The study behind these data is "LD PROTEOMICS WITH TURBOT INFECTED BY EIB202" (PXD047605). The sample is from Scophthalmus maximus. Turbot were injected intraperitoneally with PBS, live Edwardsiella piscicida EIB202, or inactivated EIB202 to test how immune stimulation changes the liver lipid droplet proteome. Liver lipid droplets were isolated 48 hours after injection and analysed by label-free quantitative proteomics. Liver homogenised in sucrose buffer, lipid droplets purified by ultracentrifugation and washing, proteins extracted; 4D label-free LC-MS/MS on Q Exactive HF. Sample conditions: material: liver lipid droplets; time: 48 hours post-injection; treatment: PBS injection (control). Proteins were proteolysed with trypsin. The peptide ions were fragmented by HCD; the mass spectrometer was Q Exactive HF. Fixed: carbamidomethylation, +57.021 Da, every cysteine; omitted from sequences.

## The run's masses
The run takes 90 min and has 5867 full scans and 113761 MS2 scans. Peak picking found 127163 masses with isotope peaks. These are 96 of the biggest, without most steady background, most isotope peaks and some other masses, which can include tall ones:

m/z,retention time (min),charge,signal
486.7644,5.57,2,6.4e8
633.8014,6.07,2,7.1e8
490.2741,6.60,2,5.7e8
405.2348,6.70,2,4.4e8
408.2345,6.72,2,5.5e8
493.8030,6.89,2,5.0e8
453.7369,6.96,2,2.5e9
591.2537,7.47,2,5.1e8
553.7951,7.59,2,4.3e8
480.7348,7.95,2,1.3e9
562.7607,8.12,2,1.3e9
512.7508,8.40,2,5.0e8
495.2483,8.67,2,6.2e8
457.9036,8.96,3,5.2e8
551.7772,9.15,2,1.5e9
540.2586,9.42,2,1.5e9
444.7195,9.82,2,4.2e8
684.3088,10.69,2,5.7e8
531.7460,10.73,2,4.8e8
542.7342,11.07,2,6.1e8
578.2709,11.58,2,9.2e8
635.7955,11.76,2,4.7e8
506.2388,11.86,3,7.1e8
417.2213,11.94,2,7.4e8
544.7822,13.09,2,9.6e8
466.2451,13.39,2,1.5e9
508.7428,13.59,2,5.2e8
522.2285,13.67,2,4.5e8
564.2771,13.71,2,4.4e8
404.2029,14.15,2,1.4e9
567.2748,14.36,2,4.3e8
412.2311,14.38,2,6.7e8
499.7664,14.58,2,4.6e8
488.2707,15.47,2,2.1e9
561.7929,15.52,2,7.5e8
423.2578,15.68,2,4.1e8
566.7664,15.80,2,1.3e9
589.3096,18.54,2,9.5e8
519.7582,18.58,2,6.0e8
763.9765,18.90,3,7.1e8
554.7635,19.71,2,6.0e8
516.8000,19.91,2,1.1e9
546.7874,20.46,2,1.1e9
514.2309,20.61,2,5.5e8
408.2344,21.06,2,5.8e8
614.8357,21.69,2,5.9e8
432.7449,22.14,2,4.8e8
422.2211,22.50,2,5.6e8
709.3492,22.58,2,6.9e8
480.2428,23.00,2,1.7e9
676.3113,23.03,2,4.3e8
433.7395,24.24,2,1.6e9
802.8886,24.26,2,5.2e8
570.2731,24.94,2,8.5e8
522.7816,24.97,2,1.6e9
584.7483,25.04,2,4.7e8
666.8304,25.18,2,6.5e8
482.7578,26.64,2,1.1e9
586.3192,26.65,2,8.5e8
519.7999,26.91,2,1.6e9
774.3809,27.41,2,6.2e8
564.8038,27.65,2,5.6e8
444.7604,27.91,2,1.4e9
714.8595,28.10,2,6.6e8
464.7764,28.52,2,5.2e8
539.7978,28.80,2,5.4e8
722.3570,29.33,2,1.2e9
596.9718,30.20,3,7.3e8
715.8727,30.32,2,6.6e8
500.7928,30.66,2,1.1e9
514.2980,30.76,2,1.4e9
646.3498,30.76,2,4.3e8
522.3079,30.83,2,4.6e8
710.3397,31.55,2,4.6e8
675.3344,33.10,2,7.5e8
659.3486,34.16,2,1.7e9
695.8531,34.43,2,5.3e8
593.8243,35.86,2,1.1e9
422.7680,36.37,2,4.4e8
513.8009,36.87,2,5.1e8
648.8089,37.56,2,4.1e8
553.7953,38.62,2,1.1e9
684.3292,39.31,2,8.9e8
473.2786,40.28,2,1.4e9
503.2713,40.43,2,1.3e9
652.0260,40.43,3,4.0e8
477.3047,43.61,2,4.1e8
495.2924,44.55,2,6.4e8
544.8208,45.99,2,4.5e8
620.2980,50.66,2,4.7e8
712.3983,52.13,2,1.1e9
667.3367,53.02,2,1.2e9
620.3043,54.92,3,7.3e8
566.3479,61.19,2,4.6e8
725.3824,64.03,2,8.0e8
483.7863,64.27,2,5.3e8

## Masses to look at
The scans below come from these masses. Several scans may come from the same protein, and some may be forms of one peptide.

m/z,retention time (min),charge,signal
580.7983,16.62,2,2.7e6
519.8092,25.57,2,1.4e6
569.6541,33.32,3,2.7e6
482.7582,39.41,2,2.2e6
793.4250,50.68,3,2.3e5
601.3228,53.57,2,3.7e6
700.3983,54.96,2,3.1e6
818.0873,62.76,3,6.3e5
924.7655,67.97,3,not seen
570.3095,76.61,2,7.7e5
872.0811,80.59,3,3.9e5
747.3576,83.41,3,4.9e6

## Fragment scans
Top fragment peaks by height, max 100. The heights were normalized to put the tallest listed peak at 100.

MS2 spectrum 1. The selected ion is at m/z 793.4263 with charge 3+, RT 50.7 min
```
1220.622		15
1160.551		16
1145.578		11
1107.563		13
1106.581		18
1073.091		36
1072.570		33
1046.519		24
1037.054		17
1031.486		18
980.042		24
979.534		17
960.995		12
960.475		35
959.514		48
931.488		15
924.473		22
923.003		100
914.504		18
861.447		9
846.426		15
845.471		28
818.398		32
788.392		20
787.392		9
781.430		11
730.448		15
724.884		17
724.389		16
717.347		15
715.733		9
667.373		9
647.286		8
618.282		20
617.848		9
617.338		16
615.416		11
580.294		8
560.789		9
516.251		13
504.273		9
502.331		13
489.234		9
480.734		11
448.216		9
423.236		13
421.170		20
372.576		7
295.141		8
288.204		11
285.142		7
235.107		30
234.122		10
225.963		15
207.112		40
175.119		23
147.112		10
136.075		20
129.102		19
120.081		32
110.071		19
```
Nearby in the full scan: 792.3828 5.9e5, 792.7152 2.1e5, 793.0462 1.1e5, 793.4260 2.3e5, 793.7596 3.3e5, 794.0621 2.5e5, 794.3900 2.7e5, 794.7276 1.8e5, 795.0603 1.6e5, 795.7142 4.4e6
Peak assignments:
m/z 175.119: y1
m/z 489.234: y4
m/z 618.282: y5
m/z 717.347: y6
m/z 818.398: y7
m/z 931.488: y8
m/z 1046.519: y9
m/z 1145.578: y10
m/z 923.003: y16(2+)
m/z 979.534: y17(2+)
m/z 1037.054: y18(2+)
m/z 1072.570: y19(2+)
m/z 235.107: b2
m/z 421.170: b4
m/z 924.473: b8
m/z 560.789: b10(2+)
m/z 617.338: b11(2+)
m/z 724.389: b13(2+)
m/z 914.504: y16-NH3(2+)
m/z 516.251: b5-H2O
m/z 207.112: a2
m/z 110.071: H immonium
m/z 120.081: F immonium
m/z 724.884: b13(2+) 13C
m/z 980.042: y17(2+) 13C
Possible sequences:
1. SFADLPHRPVLVDLTVEEGQR	0.90

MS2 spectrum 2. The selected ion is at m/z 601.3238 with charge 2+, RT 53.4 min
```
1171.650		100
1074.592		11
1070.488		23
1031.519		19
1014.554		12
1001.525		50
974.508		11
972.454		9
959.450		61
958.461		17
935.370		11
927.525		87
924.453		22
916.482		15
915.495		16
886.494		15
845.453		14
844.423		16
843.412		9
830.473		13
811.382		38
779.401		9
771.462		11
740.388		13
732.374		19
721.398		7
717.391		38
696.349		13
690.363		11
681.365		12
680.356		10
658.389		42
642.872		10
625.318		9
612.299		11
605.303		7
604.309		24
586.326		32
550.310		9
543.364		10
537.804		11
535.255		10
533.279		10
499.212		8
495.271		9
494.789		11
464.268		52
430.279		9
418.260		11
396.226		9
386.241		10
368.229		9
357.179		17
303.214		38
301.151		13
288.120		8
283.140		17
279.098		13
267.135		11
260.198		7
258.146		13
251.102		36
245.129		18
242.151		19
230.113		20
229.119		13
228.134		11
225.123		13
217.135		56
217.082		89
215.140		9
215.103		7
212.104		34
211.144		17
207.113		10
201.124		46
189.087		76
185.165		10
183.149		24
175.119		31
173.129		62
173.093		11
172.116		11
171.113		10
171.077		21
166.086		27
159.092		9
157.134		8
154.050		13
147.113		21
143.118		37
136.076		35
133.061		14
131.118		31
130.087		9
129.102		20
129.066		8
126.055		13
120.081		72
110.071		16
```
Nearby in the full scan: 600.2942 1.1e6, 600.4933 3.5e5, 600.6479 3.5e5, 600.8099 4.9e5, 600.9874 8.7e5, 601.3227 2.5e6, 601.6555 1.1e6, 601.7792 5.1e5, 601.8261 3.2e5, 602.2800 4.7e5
Peak assignments:
m/z 175.119: y1
m/z 430.279: y4
m/z 543.364: y5
m/z 658.389: y6
m/z 771.462: y7
m/z 386.241: y7(2+)
m/z 886.494: y8
m/z 1001.525: y9
m/z 201.124: b2
m/z 843.412: b8
m/z 173.129: a2
Possible sequences:
1. SLDDIDLAALR	0.90

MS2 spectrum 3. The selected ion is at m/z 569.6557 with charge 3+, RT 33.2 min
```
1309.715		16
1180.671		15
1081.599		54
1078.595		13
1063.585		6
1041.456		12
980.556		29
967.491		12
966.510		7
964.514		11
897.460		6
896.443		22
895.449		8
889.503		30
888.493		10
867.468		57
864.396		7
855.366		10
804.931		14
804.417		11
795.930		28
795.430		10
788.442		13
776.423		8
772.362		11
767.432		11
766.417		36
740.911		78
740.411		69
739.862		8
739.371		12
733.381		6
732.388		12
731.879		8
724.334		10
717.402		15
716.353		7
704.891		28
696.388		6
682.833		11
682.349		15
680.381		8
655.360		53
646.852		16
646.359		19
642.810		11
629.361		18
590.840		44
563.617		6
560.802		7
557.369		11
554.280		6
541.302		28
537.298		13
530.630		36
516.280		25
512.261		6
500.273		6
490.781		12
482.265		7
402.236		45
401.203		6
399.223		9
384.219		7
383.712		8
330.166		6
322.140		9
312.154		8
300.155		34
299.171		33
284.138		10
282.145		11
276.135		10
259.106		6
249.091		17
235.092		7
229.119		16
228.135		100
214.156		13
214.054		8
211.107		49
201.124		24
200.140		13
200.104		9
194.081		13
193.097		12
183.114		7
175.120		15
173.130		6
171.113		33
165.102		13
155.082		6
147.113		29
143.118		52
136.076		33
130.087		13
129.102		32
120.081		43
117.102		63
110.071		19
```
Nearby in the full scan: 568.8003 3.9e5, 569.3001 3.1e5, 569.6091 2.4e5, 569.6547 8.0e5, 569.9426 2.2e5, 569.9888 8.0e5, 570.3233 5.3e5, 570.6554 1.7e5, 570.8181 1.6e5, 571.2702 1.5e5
Peak assignments:
m/z 147.113: y1
m/z 402.236: y4
m/z 516.280: y5
m/z 629.361: y6
m/z 766.417: y7
m/z 383.712: y7(2+)
m/z 867.468: y8
m/z 980.556: y9
m/z 490.781: y9(2+)
m/z 1081.599: y10
m/z 541.302: y10(2+)
m/z 1180.671: y11
m/z 590.840: y11(2+)
m/z 1309.715: y12
m/z 655.360: y12(2+)
m/z 704.891: y13(2+)
m/z 740.411: y14(2+)
m/z 228.135: b2
m/z 299.171: b3
m/z 1078.595: b10
m/z 129.102: y1-H2O
m/z 130.087: y1-NH3
m/z 384.219: y4-H2O
m/z 482.265: y9-NH3(2+)
m/z 1063.585: y10-H2O
m/z 646.359: y12-H2O(2+)
m/z 646.852: y12-NH3(2+)
m/z 696.388: y13-NH3(2+)
m/z 795.430: y15-H2O(2+)
m/z 795.930: y15-NH3(2+)
m/z 211.107: b2-NH3
m/z 282.145: b3-NH3
m/z 200.140: a2
m/z 143.118: int AV-CO
m/z 155.082: int PG
m/z 171.113: int AV
m/z 173.130: int VT-CO
m/z 183.114: int VT-H2O
m/z 200.104: int QA
m/z 201.124: int VT
m/z 229.119: int VE
m/z 300.155: int AVE
m/z 312.154: int EVT-H2O
m/z 330.166: int EVT
m/z 399.223: int AVEV
m/z 110.071: H immonium
m/z 740.911: y14(2+) 13C
Possible sequences:
1. VQAVEVTITHLNPGTK	0.99

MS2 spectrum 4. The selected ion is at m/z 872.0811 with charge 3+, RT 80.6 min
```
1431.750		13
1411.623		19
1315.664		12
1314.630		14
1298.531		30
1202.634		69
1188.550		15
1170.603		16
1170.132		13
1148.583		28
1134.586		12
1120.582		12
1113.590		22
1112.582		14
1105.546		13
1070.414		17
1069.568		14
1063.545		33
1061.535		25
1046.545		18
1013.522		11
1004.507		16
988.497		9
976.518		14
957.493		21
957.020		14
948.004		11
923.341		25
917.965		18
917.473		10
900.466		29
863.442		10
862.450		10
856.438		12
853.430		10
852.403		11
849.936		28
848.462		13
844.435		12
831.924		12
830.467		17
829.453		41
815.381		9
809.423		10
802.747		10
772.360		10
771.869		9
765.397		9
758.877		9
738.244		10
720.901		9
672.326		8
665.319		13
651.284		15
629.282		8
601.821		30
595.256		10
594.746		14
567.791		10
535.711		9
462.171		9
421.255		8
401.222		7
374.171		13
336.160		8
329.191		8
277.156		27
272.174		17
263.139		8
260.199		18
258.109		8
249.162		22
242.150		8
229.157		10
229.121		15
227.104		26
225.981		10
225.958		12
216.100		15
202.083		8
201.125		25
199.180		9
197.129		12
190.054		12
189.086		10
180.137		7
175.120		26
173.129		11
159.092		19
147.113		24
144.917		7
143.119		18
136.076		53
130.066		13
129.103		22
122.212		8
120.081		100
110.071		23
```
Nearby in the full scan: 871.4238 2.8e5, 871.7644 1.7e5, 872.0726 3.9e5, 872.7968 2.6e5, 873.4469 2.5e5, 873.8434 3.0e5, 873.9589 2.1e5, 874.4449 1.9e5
Peak assignments: none
Possible sequences: none found

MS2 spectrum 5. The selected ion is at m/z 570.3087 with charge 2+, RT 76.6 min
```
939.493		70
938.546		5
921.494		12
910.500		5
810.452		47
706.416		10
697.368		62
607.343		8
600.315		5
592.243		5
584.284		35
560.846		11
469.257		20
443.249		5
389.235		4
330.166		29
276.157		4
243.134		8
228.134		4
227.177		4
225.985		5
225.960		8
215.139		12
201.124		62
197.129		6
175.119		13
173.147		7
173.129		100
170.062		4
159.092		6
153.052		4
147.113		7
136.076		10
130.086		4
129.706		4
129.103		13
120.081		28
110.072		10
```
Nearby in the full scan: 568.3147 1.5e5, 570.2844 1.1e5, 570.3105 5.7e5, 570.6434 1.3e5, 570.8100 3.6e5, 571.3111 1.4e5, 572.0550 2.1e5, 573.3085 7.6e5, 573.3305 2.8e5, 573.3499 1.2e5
Peak assignments:
m/z 175.119: y1
m/z 469.257: y3
m/z 584.284: y4
m/z 697.368: y5
m/z 810.452: y6
m/z 939.493: y7
m/z 201.124: b2
m/z 330.166: b3
m/z 443.249: b4
m/z 173.129: a2
m/z 215.139: int LE-CO
m/z 227.177: int II
m/z 243.134: int LE
m/z 120.081: F immonium
Possible sequences:
1. SLEIIDFFR	0.99

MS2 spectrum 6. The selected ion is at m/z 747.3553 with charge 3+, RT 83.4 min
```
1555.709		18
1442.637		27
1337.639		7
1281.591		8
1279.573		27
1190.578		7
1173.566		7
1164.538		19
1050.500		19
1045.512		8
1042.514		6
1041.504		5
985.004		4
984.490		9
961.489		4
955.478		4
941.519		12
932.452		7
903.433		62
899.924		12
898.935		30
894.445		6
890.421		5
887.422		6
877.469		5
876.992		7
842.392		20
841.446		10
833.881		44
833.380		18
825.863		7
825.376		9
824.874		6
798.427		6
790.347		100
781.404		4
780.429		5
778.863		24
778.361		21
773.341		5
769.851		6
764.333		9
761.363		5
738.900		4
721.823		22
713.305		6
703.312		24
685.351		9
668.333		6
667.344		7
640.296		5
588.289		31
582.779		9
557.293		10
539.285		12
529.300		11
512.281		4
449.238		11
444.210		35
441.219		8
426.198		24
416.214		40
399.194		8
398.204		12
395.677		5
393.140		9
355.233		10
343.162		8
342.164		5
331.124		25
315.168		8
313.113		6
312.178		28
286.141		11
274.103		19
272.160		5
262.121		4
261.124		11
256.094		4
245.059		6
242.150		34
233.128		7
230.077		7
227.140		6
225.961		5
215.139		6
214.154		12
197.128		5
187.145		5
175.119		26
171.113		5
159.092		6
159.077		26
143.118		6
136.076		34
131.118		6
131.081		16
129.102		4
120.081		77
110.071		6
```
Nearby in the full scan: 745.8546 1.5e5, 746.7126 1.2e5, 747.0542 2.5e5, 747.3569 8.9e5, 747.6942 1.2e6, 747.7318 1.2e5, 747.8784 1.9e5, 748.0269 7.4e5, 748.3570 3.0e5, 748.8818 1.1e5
Peak assignments:
m/z 175.119: y1
m/z 312.178: y2
m/z 441.219: y3
m/z 588.289: y4
m/z 703.312: y5
m/z 790.347: y6
m/z 395.677: y6(2+)
m/z 903.433: y7
m/z 1050.500: y8
m/z 1164.538: y9
m/z 582.779: y9(2+)
m/z 1279.573: y10
m/z 640.296: y10(2+)
m/z 1442.637: y11
m/z 721.823: y11(2+)
m/z 1555.709: y12
m/z 778.361: y12(2+)
m/z 842.392: y13(2+)
m/z 898.935: y14(2+)
m/z 955.478: y15(2+)
m/z 1041.504: y17(2+)
m/z 159.077: b2
m/z 274.103: b3
m/z 331.124: b4
m/z 444.210: b5
m/z 557.293: b6
m/z 685.351: b7
m/z 798.427: b8
m/z 961.489: b9
m/z 1190.578: b11
m/z 1337.639: b12
m/z 713.305: y11-NH3(2+)
m/z 769.851: y12-NH3(2+)
m/z 833.380: y13-H2O(2+)
m/z 833.881: y13-NH3(2+)
m/z 890.421: y14-NH3(2+)
m/z 256.094: b3-H2O
m/z 313.113: b4-H2O
m/z 426.198: b5-H2O
m/z 539.285: b6-H2O
m/z 667.344: b7-H2O
m/z 668.333: b7-NH3
m/z 780.429: b8-H2O
m/z 781.404: b8-NH3
m/z 131.081: a2
m/z 416.214: a5
m/z 529.300: a6
m/z 143.118: int GL-CO
m/z 171.113: int GL
m/z 214.154: int IQ-CO
m/z 230.077: int DN
m/z 242.150: int IQ
m/z 262.121: int NF
m/z 286.141: int DGL
m/z 343.162: int GDGL
m/z 355.233: int LIQ
m/z 393.140: int YDN
m/z 110.071: H immonium
m/z 120.081: F immonium
m/z 136.076: Y immonium
m/z 778.863: y12(2+) 13C
Possible sequences:
1. TGDGLIQLYDNFLSDFEHR	0.90

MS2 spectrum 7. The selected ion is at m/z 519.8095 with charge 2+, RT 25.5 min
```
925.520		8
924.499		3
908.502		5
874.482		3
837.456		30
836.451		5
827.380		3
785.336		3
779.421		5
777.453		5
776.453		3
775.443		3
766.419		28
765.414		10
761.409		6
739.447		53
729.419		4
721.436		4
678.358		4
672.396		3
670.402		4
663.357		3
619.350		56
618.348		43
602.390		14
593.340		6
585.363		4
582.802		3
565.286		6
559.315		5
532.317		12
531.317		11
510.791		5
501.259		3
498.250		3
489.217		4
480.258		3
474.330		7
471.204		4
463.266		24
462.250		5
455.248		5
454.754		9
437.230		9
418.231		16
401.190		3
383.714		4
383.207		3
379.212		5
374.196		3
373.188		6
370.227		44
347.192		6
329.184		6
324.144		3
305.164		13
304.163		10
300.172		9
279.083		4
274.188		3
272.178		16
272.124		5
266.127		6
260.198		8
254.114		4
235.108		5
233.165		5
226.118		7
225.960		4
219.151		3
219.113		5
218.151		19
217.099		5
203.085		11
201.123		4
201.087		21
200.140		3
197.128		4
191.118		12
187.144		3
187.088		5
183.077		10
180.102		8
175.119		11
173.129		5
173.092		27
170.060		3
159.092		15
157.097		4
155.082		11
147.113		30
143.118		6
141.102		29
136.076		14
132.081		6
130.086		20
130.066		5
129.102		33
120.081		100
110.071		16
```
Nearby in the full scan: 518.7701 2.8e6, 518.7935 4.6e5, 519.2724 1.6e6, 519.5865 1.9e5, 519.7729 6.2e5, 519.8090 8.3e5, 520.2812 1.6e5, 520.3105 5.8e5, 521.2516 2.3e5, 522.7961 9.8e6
Peak assignments:
m/z 147.113: y1
m/z 260.198: y2
m/z 474.330: y4
m/z 602.390: y5
m/z 739.447: y6
m/z 370.227: y6(2+)
m/z 925.520: y7
m/z 463.266: y7(2+)
m/z 300.172: b2
m/z 437.230: b3
m/z 565.286: b4
m/z 779.421: b6
m/z 129.102: y1-H2O
m/z 130.086: y1-NH3
m/z 585.363: y5-NH3
m/z 721.436: y6-H2O
m/z 908.502: y7-NH3
m/z 454.754: y7-NH3(2+)
m/z 761.409: b6-H2O
m/z 272.178: a2
m/z 379.212: int HQL
m/z 480.258: int HQLT
m/z 110.071: H immonium
m/z 159.092: W immonium
Possible sequences:
1. LWHQLTLK	0.99
Probably mixed in: EAAFSLAEAK [z=2] - b2 201.087, y2 218.151, b3 272.124, y3 347.192, y4 418.231, y5 531.317, y6 618.348, y7 765.414, y8 836.451

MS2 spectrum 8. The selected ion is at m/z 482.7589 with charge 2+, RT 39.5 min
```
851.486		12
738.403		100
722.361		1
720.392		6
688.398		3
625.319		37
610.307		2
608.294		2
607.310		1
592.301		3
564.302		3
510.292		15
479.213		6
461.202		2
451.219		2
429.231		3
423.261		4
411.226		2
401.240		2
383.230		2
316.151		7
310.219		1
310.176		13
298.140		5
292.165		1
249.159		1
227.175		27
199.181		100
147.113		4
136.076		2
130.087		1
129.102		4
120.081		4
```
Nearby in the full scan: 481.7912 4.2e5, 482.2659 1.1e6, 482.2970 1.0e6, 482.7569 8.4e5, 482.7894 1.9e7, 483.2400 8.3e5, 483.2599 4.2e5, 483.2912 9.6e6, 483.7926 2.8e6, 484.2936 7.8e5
Peak assignments: none
Possible sequences: unknown

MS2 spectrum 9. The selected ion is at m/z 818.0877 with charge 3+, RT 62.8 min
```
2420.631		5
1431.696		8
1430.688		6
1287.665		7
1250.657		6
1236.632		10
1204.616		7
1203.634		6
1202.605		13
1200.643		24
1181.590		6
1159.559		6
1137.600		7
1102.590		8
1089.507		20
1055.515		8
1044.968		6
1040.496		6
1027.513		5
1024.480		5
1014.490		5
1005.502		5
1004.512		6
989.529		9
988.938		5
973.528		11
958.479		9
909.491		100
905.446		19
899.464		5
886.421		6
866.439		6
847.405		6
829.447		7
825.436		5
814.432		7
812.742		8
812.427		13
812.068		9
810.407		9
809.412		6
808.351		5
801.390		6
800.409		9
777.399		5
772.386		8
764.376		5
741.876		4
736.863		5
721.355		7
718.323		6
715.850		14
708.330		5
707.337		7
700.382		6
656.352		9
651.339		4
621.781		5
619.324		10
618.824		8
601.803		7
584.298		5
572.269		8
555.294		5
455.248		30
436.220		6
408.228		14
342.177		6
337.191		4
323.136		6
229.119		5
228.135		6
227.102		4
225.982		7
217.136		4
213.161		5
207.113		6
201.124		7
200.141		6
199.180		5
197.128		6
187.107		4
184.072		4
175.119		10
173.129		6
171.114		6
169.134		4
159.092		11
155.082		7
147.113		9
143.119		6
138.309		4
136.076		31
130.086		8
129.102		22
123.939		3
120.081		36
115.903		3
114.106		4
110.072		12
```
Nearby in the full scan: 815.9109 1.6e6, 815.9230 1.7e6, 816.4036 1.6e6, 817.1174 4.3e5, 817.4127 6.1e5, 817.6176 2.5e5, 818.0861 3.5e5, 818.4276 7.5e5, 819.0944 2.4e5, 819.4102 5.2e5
Peak assignments:
m/z 175.119: y1
m/z 555.294: y5
m/z 656.352: y6
m/z 812.427: y8
m/z 909.491: y9
m/z 455.248: y9(2+)
m/z 1250.657: y12
m/z 1055.515: y19(2+)
m/z 700.382: b6
m/z 958.479: b8
m/z 1089.507: b9
m/z 1202.605: b10
m/z 601.803: b10(2+)
m/z 1430.688: b12
m/z 715.850: b12(2+)
m/z 772.386: b13(2+)
m/z 584.298: b5-NH3
m/z 342.177: b6-NH3(2+)
m/z 707.337: b12-NH3(2+)
m/z 110.072: H immonium
m/z 1431.696: b12 13C
Possible sequences:
1. KITEEVEEMLNNLPGVTSVHGR	0.99

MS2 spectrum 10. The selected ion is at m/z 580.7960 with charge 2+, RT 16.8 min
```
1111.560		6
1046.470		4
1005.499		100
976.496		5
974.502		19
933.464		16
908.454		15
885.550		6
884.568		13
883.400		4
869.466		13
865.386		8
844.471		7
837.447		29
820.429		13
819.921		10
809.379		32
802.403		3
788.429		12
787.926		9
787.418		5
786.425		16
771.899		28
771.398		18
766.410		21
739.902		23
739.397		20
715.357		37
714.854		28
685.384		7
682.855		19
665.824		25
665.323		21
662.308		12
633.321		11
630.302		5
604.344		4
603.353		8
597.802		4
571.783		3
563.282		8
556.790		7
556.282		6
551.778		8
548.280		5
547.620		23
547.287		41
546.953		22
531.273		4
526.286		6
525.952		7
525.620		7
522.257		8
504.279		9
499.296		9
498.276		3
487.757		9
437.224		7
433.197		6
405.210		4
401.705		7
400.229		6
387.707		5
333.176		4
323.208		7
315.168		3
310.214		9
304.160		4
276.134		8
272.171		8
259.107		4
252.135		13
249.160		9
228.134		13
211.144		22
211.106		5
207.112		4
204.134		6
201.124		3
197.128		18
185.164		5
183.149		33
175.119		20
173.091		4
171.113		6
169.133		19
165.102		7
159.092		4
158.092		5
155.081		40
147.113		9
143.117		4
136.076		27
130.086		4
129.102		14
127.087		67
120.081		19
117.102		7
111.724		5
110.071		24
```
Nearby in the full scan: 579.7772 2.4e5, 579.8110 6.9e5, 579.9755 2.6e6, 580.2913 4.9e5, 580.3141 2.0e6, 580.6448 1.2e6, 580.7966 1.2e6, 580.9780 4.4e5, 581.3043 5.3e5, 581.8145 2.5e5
Peak assignments:
m/z 175.119: y1
m/z 272.171: y2
m/z 400.229: y3
m/z 499.296: y4
m/z 685.384: y5
m/z 786.425: y6
m/z 933.464: y7
m/z 531.273: y8(2+)
m/z 228.134: b2
m/z 662.308: b5
m/z 158.092: y1-NH3
m/z 869.466: y7-CH4SO
m/z 522.257: y8-H2O(2+)
m/z 211.106: b2-NH3
m/z 571.783: p-H2O(2+)
m/z 159.092: W immonium
Possible sequences:
1. VQM[Oxidation]TWVQPR	0.90
Probably mixed in: VPLVAM[Oxidation]HHAYVVTER [z=3] - b2 197.128, y2 304.160, b3 310.214, y3 405.210, y4 504.279, y6 766.410, y7 837.447, y8 974.502, y9 1111.560

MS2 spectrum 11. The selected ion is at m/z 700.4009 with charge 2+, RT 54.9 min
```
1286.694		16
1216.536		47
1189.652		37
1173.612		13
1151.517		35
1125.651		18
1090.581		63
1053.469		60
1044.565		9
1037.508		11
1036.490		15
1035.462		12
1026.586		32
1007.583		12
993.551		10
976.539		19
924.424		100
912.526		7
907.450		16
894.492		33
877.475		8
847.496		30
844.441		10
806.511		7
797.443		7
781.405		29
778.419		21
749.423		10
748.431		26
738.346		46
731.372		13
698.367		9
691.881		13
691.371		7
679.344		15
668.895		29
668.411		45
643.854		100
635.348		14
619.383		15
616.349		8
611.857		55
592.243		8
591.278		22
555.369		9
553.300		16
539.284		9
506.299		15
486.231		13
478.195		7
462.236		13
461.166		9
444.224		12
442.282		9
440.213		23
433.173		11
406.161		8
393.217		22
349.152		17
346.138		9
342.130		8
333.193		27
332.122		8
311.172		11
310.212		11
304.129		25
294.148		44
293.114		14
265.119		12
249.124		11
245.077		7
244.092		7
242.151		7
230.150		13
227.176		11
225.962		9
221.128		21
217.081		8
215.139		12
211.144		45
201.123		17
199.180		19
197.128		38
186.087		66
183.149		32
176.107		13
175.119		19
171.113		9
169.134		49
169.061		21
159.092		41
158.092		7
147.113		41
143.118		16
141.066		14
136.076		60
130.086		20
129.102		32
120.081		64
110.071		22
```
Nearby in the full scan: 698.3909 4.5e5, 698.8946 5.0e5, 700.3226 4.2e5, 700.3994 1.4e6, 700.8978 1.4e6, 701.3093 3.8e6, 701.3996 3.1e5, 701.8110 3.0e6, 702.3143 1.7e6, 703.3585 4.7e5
Peak assignments:
m/z 147.113: y1
m/z 294.148: y2
m/z 393.217: y3
m/z 506.299: y4
m/z 619.383: y5
m/z 748.431: y6
m/z 847.496: y7
m/z 976.539: y8
m/z 1090.581: y9
m/z 1189.652: y10
m/z 1286.694: y11
m/z 643.854: y11(2+)
m/z 211.144: b2
m/z 310.212: b3
m/z 553.300: b5
m/z 781.405: b7
m/z 894.492: b8
m/z 1007.583: b9
m/z 129.102: y1-H2O
m/z 130.086: y1-NH3
m/z 230.150: y2-CH4SO
m/z 1026.586: y9-CH4SO
m/z 1125.651: y10-CH4SO
m/z 611.857: y11-CH4SO(2+)
m/z 877.475: b8-NH3
m/z 183.149: a2
m/z 691.881: p-NH3(2+)
m/z 311.172: int PVN
m/z 440.213: int PVNE
m/z 539.284: int PVNEV
Possible sequences:
1. IPVNEVELLVM[Oxidation]K	0.99
Probably mixed in: FTDEEVDELFR [z=2] - y1 175.119, b2 249.124, y5 679.344, y7 907.450, y8 1036.490, y9 1151.517

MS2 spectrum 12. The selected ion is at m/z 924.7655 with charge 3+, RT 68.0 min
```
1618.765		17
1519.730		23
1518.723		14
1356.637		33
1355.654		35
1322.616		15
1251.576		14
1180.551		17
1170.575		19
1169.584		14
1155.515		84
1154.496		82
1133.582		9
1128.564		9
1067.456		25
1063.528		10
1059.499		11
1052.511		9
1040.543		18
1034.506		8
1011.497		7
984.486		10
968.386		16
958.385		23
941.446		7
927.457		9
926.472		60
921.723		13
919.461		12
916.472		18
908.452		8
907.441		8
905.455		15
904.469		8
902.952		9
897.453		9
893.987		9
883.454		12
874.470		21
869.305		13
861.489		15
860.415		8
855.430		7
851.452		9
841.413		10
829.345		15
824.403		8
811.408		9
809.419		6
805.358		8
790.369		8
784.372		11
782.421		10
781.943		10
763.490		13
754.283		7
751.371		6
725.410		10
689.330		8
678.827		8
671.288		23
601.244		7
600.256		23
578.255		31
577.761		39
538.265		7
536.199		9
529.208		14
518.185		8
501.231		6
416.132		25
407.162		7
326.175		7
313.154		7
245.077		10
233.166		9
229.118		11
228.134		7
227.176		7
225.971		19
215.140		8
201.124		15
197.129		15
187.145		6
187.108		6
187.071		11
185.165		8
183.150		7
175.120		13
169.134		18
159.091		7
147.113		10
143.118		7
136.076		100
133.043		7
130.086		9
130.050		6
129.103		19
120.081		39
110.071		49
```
Peak assignments:
m/z 147.113: y1
m/z 829.345: y7
m/z 958.385: y8
m/z 1154.496: y10
m/z 577.761: y10(2+)
m/z 229.118: b2
m/z 725.410: b6
m/z 927.457: b8
m/z 1040.543: b9
m/z 1169.584: b10
m/z 1355.654: b12
m/z 1518.723: b13
m/z 907.441: b16(2+)
m/z 129.103: y1-H2O
m/z 130.086: y1-NH3
m/z 201.124: a2
m/z 110.071: H immonium
m/z 120.081: F immonium
m/z 136.076: Y immonium
m/z 1519.730: b13 13C
Possible sequences:
1. DIFVHISDIEGEYVPVEGDEMSYK as its M+1 isotope	0.90

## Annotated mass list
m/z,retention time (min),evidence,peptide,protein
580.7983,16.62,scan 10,VQM[Oxidation]TWVQPR,26S proteasome non-ATPase regulatory subunit 13 (A0A8D2ZKN0)
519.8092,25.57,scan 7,LWHQLTLK,26S proteasome non-ATPase regulatory subunit 13 (A0A8D2ZKN0)
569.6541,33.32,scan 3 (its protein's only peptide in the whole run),VQAVEVTITHLNPGTK,N-alpha-acetyltransferase 60 (A0A6A4SJG2) (rests on one peptide)
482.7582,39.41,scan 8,no label,-
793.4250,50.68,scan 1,SFADLPHRPVLVDLTVEEGQR,non-specific serine/threonine protein kinase (A0A6A4SXE0)
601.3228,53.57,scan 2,SLDDIDLAALR,non-specific serine/threonine protein kinase (A0A6A4SXE0)
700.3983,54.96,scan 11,IPVNEVELLVM[Oxidation]K,26S proteasome non-ATPase regulatory subunit 13 (A0A8D2ZKN0)
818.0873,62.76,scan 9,KITEEVEEMLNNLPGVTSVHGR,26S proteasome non-ATPase regulatory subunit 13 (A0A8D2ZKN0)
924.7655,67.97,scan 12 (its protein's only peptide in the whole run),DIFVHISDIEGEYVPVEGDEMSYK as its M+1 isotope,N-alpha-acetyltransferase 60 (A0A6A4SJG2) (rests on one peptide)
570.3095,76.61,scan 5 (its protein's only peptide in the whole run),SLEIIDFFR,non-specific serine/threonine protein kinase (A0A6A4TNK3) (rests on one peptide)
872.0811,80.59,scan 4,no label,-
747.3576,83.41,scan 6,TGDGLIQLYDNFLSDFEHR,26S proteasome non-ATPase regulatory subunit 13 (A0A8D2ZKN0)

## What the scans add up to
- Scans 1 and 2: 2 peptides of non-specific serine/threonine protein kinase (F2P81_008731, A0A6A4SXE0). These scans cover residues 9-19 and 1038-1058 of its 1331 residues.
- Scans 3 and 12: 2 peptides of N-alpha-acetyltransferase 60 (F2P81_014588, A0A6A4SJG2). These scans cover residues 289-312 and 323-338 of its 349 residues.
- Scans 6, 7, 9, 10 and 11: 5 peptides of 26S proteasome non-ATPase regulatory subunit 13 (A0A8D2ZKN0). These scans cover residues 35-42, 54-72, 135-156, 305-316 and 334-342 of its 379 residues.